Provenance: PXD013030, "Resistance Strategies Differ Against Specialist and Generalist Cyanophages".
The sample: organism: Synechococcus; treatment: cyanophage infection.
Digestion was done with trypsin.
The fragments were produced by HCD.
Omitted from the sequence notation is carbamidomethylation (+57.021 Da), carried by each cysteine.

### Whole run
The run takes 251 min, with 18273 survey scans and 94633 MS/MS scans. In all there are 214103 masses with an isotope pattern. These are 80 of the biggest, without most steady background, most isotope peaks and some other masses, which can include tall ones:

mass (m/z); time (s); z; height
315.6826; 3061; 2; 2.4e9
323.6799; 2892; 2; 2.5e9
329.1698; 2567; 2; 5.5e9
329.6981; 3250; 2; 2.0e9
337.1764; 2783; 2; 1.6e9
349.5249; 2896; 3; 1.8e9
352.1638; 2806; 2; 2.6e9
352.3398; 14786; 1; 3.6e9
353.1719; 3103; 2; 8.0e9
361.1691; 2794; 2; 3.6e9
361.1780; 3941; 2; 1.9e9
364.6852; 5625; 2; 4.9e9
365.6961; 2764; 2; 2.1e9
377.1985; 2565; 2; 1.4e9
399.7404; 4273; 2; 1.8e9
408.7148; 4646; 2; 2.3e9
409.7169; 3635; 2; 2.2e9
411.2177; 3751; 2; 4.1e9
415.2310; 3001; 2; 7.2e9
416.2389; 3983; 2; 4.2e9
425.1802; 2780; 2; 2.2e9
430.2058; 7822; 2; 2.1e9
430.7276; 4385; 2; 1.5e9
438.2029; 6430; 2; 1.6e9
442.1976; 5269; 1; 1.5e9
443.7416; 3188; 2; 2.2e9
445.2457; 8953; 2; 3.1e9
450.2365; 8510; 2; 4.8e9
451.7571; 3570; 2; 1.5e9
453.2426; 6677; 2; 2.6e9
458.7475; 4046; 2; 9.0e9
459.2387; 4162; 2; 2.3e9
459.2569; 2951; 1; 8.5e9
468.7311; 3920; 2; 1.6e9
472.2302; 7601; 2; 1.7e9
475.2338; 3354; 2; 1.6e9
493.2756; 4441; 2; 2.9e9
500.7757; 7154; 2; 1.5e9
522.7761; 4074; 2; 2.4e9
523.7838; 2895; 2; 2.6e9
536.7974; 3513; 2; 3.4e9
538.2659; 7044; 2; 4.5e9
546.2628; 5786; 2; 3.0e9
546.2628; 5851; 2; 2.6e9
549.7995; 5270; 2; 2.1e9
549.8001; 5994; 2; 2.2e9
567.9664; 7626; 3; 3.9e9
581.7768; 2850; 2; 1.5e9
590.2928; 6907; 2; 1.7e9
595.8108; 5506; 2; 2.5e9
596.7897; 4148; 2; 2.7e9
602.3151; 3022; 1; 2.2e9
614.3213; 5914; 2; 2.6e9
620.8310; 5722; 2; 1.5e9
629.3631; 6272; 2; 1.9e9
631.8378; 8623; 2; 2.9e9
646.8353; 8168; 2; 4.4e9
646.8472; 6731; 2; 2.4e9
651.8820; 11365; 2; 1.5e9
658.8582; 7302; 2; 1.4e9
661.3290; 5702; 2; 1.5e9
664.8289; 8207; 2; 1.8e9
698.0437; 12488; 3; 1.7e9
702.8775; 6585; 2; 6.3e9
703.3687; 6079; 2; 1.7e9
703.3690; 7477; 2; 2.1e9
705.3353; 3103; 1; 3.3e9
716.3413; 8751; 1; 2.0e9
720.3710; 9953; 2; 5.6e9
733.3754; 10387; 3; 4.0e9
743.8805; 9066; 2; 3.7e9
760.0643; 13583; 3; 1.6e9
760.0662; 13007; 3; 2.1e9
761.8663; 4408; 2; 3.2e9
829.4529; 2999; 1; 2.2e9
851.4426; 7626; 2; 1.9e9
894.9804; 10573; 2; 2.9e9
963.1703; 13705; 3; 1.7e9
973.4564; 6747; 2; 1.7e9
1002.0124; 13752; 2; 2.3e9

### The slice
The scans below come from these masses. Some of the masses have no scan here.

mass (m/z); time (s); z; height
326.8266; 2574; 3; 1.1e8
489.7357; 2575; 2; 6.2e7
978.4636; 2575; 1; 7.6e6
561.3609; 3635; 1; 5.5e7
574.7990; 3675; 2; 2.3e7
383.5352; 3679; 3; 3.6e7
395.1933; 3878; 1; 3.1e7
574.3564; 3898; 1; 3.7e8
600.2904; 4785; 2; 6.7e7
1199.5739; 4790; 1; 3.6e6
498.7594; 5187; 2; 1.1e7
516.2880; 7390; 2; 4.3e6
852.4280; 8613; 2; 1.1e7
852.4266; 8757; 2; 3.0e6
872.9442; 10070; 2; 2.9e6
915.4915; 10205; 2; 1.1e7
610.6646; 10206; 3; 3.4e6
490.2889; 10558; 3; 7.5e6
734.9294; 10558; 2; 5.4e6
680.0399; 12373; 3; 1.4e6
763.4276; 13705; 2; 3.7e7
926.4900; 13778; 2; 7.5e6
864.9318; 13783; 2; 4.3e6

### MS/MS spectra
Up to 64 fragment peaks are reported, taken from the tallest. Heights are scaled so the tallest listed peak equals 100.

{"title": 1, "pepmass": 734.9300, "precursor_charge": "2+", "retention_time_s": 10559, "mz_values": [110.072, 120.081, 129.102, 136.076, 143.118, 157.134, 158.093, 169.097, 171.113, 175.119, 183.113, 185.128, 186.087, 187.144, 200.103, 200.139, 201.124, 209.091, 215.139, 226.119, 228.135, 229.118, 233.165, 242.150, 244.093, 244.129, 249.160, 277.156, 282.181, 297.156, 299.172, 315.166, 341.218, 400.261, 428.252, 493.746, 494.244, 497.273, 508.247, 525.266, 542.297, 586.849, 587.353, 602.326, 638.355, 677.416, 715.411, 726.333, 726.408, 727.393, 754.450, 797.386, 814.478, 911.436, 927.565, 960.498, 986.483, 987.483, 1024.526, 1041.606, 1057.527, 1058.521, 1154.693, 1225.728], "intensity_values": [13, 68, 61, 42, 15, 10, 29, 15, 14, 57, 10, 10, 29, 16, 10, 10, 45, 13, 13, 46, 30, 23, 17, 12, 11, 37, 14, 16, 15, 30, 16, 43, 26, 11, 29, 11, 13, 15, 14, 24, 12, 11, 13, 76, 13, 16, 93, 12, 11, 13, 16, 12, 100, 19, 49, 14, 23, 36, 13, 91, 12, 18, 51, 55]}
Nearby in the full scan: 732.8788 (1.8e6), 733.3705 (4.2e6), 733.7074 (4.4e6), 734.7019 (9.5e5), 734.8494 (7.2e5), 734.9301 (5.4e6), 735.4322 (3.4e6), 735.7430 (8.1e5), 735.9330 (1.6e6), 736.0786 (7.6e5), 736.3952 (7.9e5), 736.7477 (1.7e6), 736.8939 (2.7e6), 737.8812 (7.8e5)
Labelled peaks:
814.478: y7
715.411: y6
1041.606: y9
602.326: y5
175.119: y1
1225.728: y11
1154.693: y10
927.565: y8
226.119: b2-H2O
315.166: b3
244.129: b2
297.156: b3-H2O
228.135: int LN
186.087: int GQ
428.252: b4
158.093: y1-NH3
341.218: int LNL
525.266: b5-NH3
299.172: int ALN
754.450: b7
677.416: y12(2+)
143.118: int LG-CO
171.113: int LG
638.355: b6-NH3
242.150: int QI
542.297: b5
726.408: prec-NH3(2+)
185.128: int AL
157.134: int AL-CO
200.139: int KA
Best candidate: DKALNLVLGQIER - firm

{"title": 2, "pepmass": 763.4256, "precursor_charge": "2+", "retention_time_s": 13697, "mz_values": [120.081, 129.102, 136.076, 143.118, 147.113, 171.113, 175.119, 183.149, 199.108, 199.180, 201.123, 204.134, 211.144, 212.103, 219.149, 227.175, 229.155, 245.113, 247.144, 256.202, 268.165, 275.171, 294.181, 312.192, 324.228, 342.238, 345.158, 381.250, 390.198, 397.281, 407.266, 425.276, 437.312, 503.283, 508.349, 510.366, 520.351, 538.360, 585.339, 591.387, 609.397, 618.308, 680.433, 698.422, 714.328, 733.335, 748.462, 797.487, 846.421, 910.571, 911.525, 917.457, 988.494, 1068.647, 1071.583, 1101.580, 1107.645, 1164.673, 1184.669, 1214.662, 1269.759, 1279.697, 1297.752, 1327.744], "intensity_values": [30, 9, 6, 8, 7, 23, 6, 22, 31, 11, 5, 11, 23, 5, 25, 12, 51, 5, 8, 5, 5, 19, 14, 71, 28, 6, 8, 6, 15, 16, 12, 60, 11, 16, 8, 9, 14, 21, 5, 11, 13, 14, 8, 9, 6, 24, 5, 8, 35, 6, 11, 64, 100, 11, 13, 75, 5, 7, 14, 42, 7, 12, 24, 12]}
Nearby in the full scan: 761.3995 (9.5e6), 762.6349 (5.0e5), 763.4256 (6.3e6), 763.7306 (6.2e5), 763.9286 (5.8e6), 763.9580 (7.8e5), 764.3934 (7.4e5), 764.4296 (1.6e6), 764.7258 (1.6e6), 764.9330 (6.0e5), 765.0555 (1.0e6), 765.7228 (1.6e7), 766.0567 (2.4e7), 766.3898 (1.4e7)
Labelled peaks:
229.155: y2-NH3
120.081: imm. F
219.149: a2
1279.697: y11
911.525: y7
129.102: y1-H2O
247.144: b2
147.113: y1
1164.673: y10
136.076: imm. Y
1107.645: y9
748.462: y6
Best candidate: VFDGPVYLELFVK - fair

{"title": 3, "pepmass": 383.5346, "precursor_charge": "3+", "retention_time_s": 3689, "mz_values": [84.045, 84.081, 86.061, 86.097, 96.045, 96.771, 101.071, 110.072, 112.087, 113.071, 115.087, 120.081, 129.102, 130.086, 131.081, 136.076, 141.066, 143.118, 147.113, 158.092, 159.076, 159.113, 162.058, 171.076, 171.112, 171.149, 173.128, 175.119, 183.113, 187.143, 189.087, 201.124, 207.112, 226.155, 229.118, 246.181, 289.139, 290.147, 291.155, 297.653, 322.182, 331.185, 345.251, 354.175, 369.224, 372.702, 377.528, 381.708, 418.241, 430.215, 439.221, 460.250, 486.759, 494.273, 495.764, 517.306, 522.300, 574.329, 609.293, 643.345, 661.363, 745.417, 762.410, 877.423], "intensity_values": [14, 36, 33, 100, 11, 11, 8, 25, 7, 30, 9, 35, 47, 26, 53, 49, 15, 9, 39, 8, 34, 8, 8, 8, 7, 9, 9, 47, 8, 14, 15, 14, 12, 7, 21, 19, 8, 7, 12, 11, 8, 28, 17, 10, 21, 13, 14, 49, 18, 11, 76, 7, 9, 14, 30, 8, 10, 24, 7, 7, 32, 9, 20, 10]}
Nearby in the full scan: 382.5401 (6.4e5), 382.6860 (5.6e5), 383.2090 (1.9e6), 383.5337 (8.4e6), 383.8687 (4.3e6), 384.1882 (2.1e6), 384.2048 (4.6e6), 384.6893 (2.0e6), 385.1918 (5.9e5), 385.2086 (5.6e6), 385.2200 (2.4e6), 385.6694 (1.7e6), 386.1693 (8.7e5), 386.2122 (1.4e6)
Labelled peaks:
86.097: imm. L/I
439.221: y8(2+)
131.081: a2
381.708: y7(2+)
175.119: y1
84.081: imm. K-NH3
159.076: b2
661.363: y6
495.764: y9(2+)
331.185: y6(2+)
574.329: y5
229.118: int LD
762.410: y7
418.241: y3
141.066: b2-H2O
189.087: int TS
377.528: prec-H2O(3+)
201.124: int LD-CO
372.702: y7-H2O(2+)
430.215: y8-H2O(2+)
486.759: y9-H2O(2+)
517.306: y4
171.076: int TS-H2O
322.182: y6-H2O(2+)
158.092: y1-NH3
290.147: y2
643.345: y6-H2O
112.087: imm. R-NH3
Best candidate: GTLDTSGVKDR - firm

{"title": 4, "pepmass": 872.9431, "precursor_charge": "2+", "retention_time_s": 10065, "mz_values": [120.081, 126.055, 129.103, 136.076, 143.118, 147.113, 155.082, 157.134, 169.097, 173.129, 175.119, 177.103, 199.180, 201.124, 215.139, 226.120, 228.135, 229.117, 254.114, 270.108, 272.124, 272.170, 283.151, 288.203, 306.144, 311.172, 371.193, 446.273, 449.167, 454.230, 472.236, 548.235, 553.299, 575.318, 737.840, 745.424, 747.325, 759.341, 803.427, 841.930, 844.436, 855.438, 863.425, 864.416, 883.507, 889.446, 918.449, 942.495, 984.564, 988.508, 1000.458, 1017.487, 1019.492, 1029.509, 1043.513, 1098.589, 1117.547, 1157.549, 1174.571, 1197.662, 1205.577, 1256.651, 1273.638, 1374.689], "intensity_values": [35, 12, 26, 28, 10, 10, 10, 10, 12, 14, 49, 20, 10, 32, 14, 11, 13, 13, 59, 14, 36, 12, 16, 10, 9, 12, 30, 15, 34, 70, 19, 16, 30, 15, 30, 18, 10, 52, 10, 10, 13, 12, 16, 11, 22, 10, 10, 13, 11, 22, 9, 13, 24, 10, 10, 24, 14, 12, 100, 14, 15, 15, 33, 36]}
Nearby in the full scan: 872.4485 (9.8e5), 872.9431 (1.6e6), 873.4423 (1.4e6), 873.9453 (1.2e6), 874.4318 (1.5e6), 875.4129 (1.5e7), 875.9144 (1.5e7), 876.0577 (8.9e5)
Labelled peaks:
1174.571: y11
454.230: b4-H2O
254.114: b2-H2O
175.119: y1
1374.689: y13
272.124: b2
1273.638: y12
201.124: int VT
371.193: b3
553.299: b5-H2O
988.508: y9
472.236: b4
745.424: y7
446.273: y4
575.318: y5
1117.547: y10
173.129: int VT-CO
228.135: int QV
1157.549: y11-NH3
288.203: y2
1000.458: b9
Best candidate: [+42.0106]-TQVTVGENEGIESALR - firm

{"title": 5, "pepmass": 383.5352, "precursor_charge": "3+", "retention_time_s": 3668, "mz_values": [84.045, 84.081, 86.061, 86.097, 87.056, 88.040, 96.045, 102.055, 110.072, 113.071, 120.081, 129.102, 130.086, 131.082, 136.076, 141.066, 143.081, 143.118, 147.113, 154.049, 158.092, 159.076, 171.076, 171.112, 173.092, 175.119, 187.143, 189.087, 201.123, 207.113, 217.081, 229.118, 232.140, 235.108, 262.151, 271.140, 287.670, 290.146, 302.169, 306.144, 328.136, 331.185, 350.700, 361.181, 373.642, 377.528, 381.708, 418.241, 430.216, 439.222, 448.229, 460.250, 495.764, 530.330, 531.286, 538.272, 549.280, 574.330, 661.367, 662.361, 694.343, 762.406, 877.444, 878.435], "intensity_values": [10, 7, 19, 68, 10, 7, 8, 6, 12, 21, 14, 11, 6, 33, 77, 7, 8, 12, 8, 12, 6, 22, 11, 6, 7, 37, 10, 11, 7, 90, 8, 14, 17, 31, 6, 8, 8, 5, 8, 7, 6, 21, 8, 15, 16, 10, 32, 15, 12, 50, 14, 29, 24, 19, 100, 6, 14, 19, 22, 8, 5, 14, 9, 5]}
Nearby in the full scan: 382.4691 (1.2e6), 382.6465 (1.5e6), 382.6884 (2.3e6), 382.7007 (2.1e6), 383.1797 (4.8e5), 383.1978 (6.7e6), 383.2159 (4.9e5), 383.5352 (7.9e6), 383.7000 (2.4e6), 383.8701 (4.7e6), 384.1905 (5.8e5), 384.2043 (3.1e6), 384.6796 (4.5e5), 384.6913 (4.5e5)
Same precursor as scan 3 and at about the same time. The peaks in common include that scan's y3, y5, y6, y6(2+), y7, y7(2+), y8(2+) and y9(2+).
Labelled peaks:
86.097: imm. L/I
439.222: y8(2+)
175.119: y1
131.082: a2
381.708: y7(2+)
495.764: y9(2+)
661.367: y6
159.076: b2
331.185: y6(2+)
574.330: y5
418.241: y3
762.406: y7
430.216: y8-H2O(2+)
377.528: prec-H2O(3+)
877.444: y8
287.670: y5(2+)
84.081: imm. K-NH3
88.040: imm. D
141.066: b2-H2O
158.092: y1-NH3
290.146: y2
Best candidate: GTLDTSGVKDR - firm

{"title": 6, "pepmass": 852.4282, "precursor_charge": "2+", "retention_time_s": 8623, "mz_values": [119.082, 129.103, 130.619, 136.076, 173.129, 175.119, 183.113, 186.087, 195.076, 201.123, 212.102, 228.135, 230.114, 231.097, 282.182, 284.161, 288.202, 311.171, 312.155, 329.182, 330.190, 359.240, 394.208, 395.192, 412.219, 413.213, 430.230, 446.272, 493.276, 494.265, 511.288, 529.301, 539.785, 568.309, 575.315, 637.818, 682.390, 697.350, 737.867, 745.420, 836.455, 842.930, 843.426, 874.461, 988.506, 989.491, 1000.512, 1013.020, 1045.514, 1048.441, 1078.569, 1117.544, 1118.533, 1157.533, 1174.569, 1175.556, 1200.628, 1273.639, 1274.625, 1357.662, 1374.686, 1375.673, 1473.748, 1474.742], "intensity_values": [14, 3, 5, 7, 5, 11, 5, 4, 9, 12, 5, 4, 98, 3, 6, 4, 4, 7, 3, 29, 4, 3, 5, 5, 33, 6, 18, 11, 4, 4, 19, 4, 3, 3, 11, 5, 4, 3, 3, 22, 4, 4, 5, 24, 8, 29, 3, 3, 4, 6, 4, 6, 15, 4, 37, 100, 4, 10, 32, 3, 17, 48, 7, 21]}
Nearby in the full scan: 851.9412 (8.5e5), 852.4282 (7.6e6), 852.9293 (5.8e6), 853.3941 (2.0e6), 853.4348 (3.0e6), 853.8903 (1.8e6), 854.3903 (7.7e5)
Compared with scan 4, the neutral mass is about 41.03 Da lighter. The peaks in common include that scan's y1, y2, y4, y5 and y7.
Labelled peaks:
1175.556: y11
230.114: b2
1375.673: y13
412.219: b4-H2O
1274.625: y12
989.491: y9
329.182: b3
874.461: y8
745.420: y7
1474.742: y14
511.288: b5-H2O
430.230: b4
1118.533: y10
201.123: int VT
446.272: y4
175.119: y1
575.315: y5
311.171: b3-H2O
173.129: int VT-CO
212.102: b2-H2O
183.113: int VT-H2O
843.426: prec-H2O(2+)
637.818: y12(2+)
228.135: int QV
1157.533: y11-H2O
529.301: b5
288.202: y2
568.309: b6-H2O
697.350: b7-H2O
359.240: y3
1357.662: y13-H2O
737.867: y14(2+)
312.155: b3-NH3
Best candidate: TQVTVGEN[+0.9840]EGIESALR - firm

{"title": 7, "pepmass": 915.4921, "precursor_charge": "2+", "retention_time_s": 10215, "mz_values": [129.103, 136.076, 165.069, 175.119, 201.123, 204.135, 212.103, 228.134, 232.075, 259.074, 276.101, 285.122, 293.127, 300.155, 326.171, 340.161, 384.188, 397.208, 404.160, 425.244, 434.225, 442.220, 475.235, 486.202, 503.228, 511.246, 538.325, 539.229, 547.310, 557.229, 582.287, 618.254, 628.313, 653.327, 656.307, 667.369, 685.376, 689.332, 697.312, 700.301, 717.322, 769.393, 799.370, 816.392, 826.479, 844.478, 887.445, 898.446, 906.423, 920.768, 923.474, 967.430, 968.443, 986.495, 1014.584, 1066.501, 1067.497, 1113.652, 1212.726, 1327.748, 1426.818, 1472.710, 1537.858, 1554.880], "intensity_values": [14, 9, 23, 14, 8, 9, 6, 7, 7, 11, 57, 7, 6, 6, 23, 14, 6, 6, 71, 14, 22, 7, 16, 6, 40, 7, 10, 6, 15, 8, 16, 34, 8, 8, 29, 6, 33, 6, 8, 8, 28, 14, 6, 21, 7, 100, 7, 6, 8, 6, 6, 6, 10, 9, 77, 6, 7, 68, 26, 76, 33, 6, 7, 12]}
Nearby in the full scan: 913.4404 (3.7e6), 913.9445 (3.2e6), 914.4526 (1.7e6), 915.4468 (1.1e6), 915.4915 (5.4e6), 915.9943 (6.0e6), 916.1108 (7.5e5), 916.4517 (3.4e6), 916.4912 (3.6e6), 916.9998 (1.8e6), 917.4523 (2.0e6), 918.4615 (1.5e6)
Labelled peaks:
844.478: y8
1014.584: y10
1113.652: y11
276.101: b2
618.254: b5
717.322: b6
1212.726: y12
434.225: y4
816.392: b7
547.310: y5
129.103: y1-H2O
1554.880: y15
259.074: b2-NH3
986.495: b9
204.135: y2
700.301: b6-NH3
653.327: b6-CH4SO
201.123: int SL
1537.858: y15-NH3
689.332: a6
212.103: b2-CH4SO
799.370: b7-NH3
Best candidate: M[+15.9949]QNVEVVVAPSLLTEGK - firm

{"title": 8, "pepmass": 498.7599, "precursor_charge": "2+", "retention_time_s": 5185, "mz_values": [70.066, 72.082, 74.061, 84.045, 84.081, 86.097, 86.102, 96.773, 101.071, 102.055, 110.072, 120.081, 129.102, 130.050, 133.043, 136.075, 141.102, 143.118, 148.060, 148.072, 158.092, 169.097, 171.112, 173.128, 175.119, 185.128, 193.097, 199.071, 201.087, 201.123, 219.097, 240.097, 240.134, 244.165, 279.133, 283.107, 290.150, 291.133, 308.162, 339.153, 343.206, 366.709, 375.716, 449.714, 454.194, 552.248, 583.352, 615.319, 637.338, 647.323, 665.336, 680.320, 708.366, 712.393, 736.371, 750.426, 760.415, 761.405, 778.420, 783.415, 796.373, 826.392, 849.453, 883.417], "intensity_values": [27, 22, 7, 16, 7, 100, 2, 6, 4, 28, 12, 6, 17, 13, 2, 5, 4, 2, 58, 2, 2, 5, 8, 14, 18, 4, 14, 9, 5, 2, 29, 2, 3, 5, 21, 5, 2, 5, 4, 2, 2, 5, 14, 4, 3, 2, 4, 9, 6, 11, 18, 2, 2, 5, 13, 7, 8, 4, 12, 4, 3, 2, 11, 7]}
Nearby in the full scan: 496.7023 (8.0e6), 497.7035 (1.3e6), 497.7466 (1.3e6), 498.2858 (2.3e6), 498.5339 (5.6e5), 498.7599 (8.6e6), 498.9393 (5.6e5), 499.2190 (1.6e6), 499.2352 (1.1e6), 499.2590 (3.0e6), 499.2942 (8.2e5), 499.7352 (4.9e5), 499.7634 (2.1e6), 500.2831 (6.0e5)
Labelled peaks:
86.097: imm. L/I
148.060: y1
219.097: y2
102.055: imm. E
72.082: imm. V
665.336: b7
84.045: imm. E-H2O
173.128: int SL-CO
130.050: y1-H2O
778.420: b8
110.072: imm. H
849.453: b9
647.323: b7-H2O
171.112: b2
760.415: b8-H2O
750.426: a8
883.417: y9
637.338: a7
201.087: y2-H2O
185.128: int LA
201.123: int SL
143.118: a2
Best candidate: IGVNHGSLAE - firm

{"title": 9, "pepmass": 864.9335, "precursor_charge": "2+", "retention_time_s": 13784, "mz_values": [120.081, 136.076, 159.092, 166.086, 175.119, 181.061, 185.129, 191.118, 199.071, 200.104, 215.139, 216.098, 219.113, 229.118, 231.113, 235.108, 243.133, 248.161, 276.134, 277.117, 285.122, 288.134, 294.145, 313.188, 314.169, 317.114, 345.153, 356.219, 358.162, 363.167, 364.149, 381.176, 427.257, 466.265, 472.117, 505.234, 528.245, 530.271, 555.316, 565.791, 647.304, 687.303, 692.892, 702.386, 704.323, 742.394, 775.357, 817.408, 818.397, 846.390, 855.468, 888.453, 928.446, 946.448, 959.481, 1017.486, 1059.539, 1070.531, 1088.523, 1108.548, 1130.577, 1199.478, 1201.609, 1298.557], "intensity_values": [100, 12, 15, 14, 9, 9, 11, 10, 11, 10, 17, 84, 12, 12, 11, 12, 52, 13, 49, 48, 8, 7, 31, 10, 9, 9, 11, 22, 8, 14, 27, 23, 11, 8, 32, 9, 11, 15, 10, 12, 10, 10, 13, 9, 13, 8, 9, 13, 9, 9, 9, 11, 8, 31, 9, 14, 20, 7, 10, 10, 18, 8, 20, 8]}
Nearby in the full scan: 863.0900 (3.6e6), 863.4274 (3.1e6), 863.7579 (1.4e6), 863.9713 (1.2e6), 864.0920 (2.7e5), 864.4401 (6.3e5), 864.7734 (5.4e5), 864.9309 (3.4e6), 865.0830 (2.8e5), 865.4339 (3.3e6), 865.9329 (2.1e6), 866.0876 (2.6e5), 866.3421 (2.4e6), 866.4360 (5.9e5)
Labelled peaks:
120.081: imm. F
216.098: int SQ
243.133: b2
276.134: y2-H2O
277.117: y2-NH3
294.145: y2
946.448: b8
364.149: y3-NH3
381.176: y3
356.219: b3
1059.539: b9
1201.609: b11
1130.577: b10
215.139: a2
363.167: y3-H2O
166.086: y1
817.408: b7
219.113: int AF
235.108: int FS
427.257: b4
185.129: int LA
528.245: y4
313.188: int LAQ
200.104: int AQ
555.316: b5
191.118: int AF-CO
314.169: int ELA
702.386: b6
358.162: int DEL
928.446: b8-H2O
Best candidate: LELAQFDELAAFSQF - firm

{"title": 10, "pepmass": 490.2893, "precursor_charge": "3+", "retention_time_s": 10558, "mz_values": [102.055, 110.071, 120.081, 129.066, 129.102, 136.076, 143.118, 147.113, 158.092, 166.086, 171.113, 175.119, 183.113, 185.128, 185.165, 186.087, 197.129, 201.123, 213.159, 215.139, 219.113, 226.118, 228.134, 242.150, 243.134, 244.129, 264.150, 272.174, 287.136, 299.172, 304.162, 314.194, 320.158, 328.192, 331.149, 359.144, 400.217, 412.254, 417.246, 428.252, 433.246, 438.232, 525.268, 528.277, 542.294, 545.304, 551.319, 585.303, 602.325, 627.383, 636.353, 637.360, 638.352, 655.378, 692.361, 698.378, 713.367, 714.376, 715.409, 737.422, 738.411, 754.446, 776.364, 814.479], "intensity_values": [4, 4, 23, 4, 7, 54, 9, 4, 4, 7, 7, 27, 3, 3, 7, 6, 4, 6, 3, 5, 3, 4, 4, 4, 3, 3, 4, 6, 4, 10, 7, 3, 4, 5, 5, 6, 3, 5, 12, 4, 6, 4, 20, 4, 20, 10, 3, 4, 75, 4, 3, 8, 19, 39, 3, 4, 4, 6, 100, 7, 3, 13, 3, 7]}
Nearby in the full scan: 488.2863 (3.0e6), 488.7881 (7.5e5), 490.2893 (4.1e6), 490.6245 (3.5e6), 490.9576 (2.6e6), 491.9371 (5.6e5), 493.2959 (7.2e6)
The same neutral mass as scan 1, at another charge and at about the same time. Shared peaks include scan 1's b2, b4, b5, b7, y1, y5, y6 and y7.
Labelled peaks:
715.409: y6
602.325: y5
655.378: b6
175.119: y1
542.294: b5
525.268: b5-NH3
638.352: b6-NH3
754.446: b7
417.246: y3
545.304: y4
299.172: int ALN
143.118: int LG-CO
171.113: int LG
304.162: y2
185.165: int LV-CO
737.422: b7-NH3
814.479: y7
186.087: int GQ
328.192: b6(2+)
215.139: int IE-CO
412.254: int ALNL
698.378: y6-NH3
242.150: int QI
528.277: y4-NH3
228.134: int LN
627.383: a6
226.118: b2-H2O
158.092: y1-NH3
585.303: y5-NH3
287.136: y2-NH3
264.150: y4-H2O(2+)
428.252: b4
102.055: imm. E
244.129: b2
243.134: int IE
213.159: int LV
400.217: y3-NH3
185.128: int AL
Best candidate: DKALNLVLGQIER - firm

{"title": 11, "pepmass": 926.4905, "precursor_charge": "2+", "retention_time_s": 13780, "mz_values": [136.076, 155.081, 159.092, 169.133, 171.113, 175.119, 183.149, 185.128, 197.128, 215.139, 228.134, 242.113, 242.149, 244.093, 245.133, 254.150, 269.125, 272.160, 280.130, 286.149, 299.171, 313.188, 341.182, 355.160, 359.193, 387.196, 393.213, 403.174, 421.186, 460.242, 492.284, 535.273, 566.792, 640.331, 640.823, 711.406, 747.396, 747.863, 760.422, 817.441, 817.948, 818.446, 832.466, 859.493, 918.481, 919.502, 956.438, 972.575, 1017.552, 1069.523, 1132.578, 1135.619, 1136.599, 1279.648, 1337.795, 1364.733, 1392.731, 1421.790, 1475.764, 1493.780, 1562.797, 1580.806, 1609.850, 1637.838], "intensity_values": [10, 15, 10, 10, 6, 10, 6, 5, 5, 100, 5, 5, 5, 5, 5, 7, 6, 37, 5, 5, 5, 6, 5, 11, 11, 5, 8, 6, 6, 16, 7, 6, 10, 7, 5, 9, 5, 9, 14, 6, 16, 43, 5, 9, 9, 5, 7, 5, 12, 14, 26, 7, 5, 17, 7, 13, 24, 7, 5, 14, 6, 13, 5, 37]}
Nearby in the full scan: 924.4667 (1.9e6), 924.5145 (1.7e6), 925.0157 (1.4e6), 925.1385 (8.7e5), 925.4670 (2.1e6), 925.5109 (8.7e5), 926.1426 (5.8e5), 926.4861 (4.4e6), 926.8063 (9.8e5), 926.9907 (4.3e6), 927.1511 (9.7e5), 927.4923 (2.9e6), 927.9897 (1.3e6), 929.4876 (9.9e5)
Labelled peaks:
215.139: y2
272.160: y3
1637.838: b15
1132.578: b10
1392.731: b12
1279.648: b11
460.242: y5
155.081: int GP
1493.780: b13
1580.806: b14
1364.733: a12
1017.552: b9
359.193: y4
566.792: b10(2+)
918.481: b8
640.331: b11(2+)
254.150: y3-H2O
1562.797: b14-H2O
269.125: b2-NH3
171.113: int GL
242.149: int AGL
341.182: y4-H2O
286.149: b2
1475.764: b13-H2O
747.396: b13(2+)
197.128: y2-H2O
242.113: int SGP
Best candidate: ERPFFAGLVDFITSGPV - firm

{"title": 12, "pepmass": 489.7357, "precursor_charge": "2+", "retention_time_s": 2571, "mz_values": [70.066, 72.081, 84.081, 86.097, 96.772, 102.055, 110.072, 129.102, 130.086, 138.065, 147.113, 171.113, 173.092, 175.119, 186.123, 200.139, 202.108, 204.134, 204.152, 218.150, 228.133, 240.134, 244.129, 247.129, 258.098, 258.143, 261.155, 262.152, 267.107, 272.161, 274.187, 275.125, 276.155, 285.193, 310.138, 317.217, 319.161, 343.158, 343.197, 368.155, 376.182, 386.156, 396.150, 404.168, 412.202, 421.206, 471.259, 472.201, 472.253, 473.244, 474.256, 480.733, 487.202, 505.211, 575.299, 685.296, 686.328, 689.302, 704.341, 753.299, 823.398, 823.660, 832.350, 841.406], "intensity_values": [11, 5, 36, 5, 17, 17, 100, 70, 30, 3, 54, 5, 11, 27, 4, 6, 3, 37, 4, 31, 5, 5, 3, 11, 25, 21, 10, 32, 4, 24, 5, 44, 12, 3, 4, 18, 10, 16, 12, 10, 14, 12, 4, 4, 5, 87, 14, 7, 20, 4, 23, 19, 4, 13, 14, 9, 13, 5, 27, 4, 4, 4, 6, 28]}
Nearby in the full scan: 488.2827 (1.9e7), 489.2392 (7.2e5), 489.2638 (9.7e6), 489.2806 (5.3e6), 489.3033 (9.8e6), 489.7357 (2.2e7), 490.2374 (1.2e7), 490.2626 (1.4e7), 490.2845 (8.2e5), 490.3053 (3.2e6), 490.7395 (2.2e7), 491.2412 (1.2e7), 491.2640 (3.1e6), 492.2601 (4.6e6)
Labelled peaks:
110.072: imm. H
421.206: y7(2+)
129.102: y1-H2O
147.113: y1
275.125: b2
84.081: imm. K-NH3
130.086: y1-NH3
841.406: y7
704.341: y6
474.256: y4
258.143: y2-H2O
480.733: prec-H2O(2+)
102.055: imm. E
343.158: b6-H2O(2+)
575.299: y5
505.211: b4
686.328: y6-H2O
276.155: y2
386.156: b3-H2O
70.066: imm. P
247.129: a2
368.155: int HET
685.296: b6-H2O
832.350: b7
412.202: y7-H2O(2+)
267.107: int HE
487.202: b4-H2O
404.168: b3
823.398: y7-H2O
Best candidate: HHETPTEK - firm

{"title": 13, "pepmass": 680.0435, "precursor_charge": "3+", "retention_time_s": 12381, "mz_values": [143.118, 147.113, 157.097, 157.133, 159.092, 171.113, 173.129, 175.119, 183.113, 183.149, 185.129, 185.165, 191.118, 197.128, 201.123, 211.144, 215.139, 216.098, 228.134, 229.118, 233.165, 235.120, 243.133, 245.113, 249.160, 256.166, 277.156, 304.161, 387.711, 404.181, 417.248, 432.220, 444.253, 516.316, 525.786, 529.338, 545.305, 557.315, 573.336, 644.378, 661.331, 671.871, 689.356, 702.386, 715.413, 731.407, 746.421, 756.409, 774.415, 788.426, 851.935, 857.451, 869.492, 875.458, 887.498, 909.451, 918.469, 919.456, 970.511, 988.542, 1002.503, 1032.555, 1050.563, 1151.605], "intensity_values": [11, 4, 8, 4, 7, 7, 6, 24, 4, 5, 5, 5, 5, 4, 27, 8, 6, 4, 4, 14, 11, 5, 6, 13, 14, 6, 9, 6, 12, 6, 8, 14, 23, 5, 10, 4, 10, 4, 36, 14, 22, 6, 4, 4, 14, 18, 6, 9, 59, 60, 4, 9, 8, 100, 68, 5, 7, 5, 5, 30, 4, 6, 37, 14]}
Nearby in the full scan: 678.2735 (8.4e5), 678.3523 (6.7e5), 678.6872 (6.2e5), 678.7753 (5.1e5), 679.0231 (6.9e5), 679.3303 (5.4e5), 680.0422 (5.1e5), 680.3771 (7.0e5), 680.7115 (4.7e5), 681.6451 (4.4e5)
Labelled peaks:
875.458: y9
887.498: b8
788.426: y8
774.415: b7
1050.563: b9
573.336: y5
988.542: y10
201.123: int IS
175.119: y1
444.253: b8(2+)
661.331: b6
731.407: y7
1151.605: y11
249.160: int LY-CO
644.378: y6
387.711: b7(2+)
525.786: b9(2+)
756.409: b7-H2O
857.451: y9-H2O
277.156: int LY
211.144: int PL
417.248: y3
869.492: b8-H2O
157.097: int GV
746.421: a7
173.129: int IS-CO
215.139: int LE-CO
243.133: int LE
1032.555: b9-H2O
304.161: y2
516.316: y4
235.120: b2
183.149: int PL-CO
183.113: int IS-H2O
216.098: int GSA
228.134: int AGV
Best candidate: HPDTPLILYISGSAGVLER - good

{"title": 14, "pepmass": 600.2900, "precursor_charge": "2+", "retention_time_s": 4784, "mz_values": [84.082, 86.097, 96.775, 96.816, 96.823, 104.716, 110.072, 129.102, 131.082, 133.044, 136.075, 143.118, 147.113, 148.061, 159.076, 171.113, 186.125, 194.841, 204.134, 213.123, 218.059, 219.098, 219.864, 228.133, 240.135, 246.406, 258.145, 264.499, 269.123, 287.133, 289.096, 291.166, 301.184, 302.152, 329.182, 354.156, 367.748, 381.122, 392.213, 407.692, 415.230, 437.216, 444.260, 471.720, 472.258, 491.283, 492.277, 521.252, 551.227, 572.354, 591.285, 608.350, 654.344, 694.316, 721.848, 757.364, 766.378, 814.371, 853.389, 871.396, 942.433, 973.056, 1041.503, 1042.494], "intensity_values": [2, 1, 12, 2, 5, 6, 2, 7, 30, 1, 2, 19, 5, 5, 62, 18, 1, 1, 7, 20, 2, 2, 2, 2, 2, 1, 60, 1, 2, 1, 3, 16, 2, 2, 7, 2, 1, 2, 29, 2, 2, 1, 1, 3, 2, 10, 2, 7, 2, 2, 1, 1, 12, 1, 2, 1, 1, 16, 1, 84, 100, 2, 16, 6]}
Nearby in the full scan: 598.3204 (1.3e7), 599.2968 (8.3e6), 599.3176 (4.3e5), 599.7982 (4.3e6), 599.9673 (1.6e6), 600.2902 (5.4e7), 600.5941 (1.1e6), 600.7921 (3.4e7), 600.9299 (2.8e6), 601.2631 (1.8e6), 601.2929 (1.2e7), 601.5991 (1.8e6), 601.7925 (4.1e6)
Labelled peaks:
942.433: y9
871.396: y8
159.076: b2
258.145: b3
131.082: a2
392.213: y4
143.118: int AV-CO
171.113: int AV
814.371: y7
1041.503: y10
291.166: y3
654.344: y6
491.283: y5
204.134: y2
329.182: b4
129.102: y1-H2O
521.252: y10(2+)
147.113: y1
289.096: int AGC
471.720: y9(2+)
407.692: y7(2+)
381.122: int GCY
136.075: imm. Y
228.133: int VAG
301.184: a4
84.082: imm. K-NH3
218.059: int GC
240.135: b3-H2O
853.389: y8-H2O
591.285: prec-H2O(2+)
133.044: imm. C(cam)
186.125: y2-H2O
Best candidate: SAVAGCYVTSGK - firm

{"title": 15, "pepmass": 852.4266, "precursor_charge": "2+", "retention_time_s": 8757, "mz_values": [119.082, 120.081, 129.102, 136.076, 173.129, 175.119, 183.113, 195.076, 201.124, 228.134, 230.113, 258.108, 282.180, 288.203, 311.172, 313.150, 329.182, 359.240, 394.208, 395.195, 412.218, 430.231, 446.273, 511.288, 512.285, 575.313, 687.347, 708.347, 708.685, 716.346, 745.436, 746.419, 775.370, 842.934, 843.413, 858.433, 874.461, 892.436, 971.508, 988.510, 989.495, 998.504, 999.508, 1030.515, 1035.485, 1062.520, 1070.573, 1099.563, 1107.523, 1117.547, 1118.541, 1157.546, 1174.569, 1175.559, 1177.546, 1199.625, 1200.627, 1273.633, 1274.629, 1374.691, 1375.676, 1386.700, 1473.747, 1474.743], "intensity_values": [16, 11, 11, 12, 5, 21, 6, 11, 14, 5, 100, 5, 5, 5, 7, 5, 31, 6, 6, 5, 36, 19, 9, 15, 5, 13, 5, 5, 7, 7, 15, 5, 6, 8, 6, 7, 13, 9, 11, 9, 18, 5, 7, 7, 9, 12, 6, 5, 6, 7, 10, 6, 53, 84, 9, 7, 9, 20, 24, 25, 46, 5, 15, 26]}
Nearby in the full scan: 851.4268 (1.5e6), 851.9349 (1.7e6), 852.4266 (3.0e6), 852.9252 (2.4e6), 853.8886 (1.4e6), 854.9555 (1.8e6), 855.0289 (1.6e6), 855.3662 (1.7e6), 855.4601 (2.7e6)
Same precursor as scan 6, but 2 min later. Recurring here: scan 6's y5, y8, y9, y10, y11, y12, y13 and y14.
Labelled peaks:
230.113: b2
1175.559: y11
1375.676: y13
412.218: b4-H2O
329.182: b3
1474.743: y14
1274.629: y12
175.119: y1
430.231: b4
989.495: y9
511.288: b5-H2O
201.124: int VT
874.461: y8
575.313: y5
1118.541: y10
446.273: y4
311.172: b3-H2O
843.413: prec-H2O(2+)
183.113: int VT-H2O
1157.546: y11-H2O
359.240: y3
173.129: int VT-CO
288.203: y2
228.134: int QV
Best candidate: TQVTVGEN[+0.9840]EGIESALR - good

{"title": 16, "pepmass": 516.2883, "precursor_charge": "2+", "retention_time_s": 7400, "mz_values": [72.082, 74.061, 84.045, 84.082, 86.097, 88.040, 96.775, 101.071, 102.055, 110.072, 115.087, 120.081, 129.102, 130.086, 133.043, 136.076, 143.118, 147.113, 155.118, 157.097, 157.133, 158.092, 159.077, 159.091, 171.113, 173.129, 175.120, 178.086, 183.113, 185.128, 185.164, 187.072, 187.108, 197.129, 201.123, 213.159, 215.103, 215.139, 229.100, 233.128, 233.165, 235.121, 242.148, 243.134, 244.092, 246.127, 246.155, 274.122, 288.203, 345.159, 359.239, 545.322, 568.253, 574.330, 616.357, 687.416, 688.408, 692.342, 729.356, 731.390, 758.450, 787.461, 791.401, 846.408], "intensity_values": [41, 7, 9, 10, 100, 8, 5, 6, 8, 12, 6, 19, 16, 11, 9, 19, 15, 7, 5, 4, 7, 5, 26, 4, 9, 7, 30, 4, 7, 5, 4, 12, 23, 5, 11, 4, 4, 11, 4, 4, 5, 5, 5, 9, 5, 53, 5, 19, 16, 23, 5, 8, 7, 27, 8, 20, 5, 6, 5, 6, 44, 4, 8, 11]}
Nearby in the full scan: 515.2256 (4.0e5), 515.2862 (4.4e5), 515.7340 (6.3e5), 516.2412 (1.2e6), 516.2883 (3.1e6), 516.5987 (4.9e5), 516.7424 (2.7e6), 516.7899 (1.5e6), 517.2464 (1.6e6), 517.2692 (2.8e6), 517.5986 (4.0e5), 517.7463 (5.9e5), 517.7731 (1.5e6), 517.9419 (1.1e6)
Labelled peaks:
86.097: imm. L/I
246.127: a2
758.450: y7
175.120: y1
574.330: y5
159.077: int GT
345.159: b3
687.416: y6
274.122: b2
288.203: y2
143.118: int LG-CO
171.113: int LG
133.043: a1
84.045: imm. Q-NH3
157.133: int LA-CO
74.061: imm. T
101.071: imm. Q
242.148: int QL
185.128: int LA
158.092: y1-NH3
Best candidate: CLALGTQLR - firm

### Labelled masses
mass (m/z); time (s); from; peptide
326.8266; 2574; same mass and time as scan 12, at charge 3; HHETPTEK
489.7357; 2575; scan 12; HHETPTEK
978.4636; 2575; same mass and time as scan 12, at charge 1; HHETPTEK
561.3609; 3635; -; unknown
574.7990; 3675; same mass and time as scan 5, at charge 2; GTLDTSGVKDR
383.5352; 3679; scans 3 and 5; GTLDTSGVKDR
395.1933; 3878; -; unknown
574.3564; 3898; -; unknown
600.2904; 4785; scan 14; SAVAGCYVTSGK
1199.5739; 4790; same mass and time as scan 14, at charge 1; SAVAGCYVTSGK
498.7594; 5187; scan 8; IGVNHGSLAE
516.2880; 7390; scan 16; CLALGTQLR
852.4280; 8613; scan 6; TQVTVGEN[+0.9840]EGIESALR
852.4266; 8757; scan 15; TQVTVGEN[+0.9840]EGIESALR
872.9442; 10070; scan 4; [+42.0106]-TQVTVGENEGIESALR
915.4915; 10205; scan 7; M[+15.9949]QNVEVVVAPSLLTEGK
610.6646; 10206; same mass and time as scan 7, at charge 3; M[+15.9949]QNVEVVVAPSLLTEGK
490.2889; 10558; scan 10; DKALNLVLGQIER
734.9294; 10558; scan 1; DKALNLVLGQIER
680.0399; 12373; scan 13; HPDTPLILYISGSAGVLER
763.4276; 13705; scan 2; VFDGPVYLELFVK (uncertain)
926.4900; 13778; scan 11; ERPFFAGLVDFITSGPV
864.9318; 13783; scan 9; LELAQFDELAAFSQF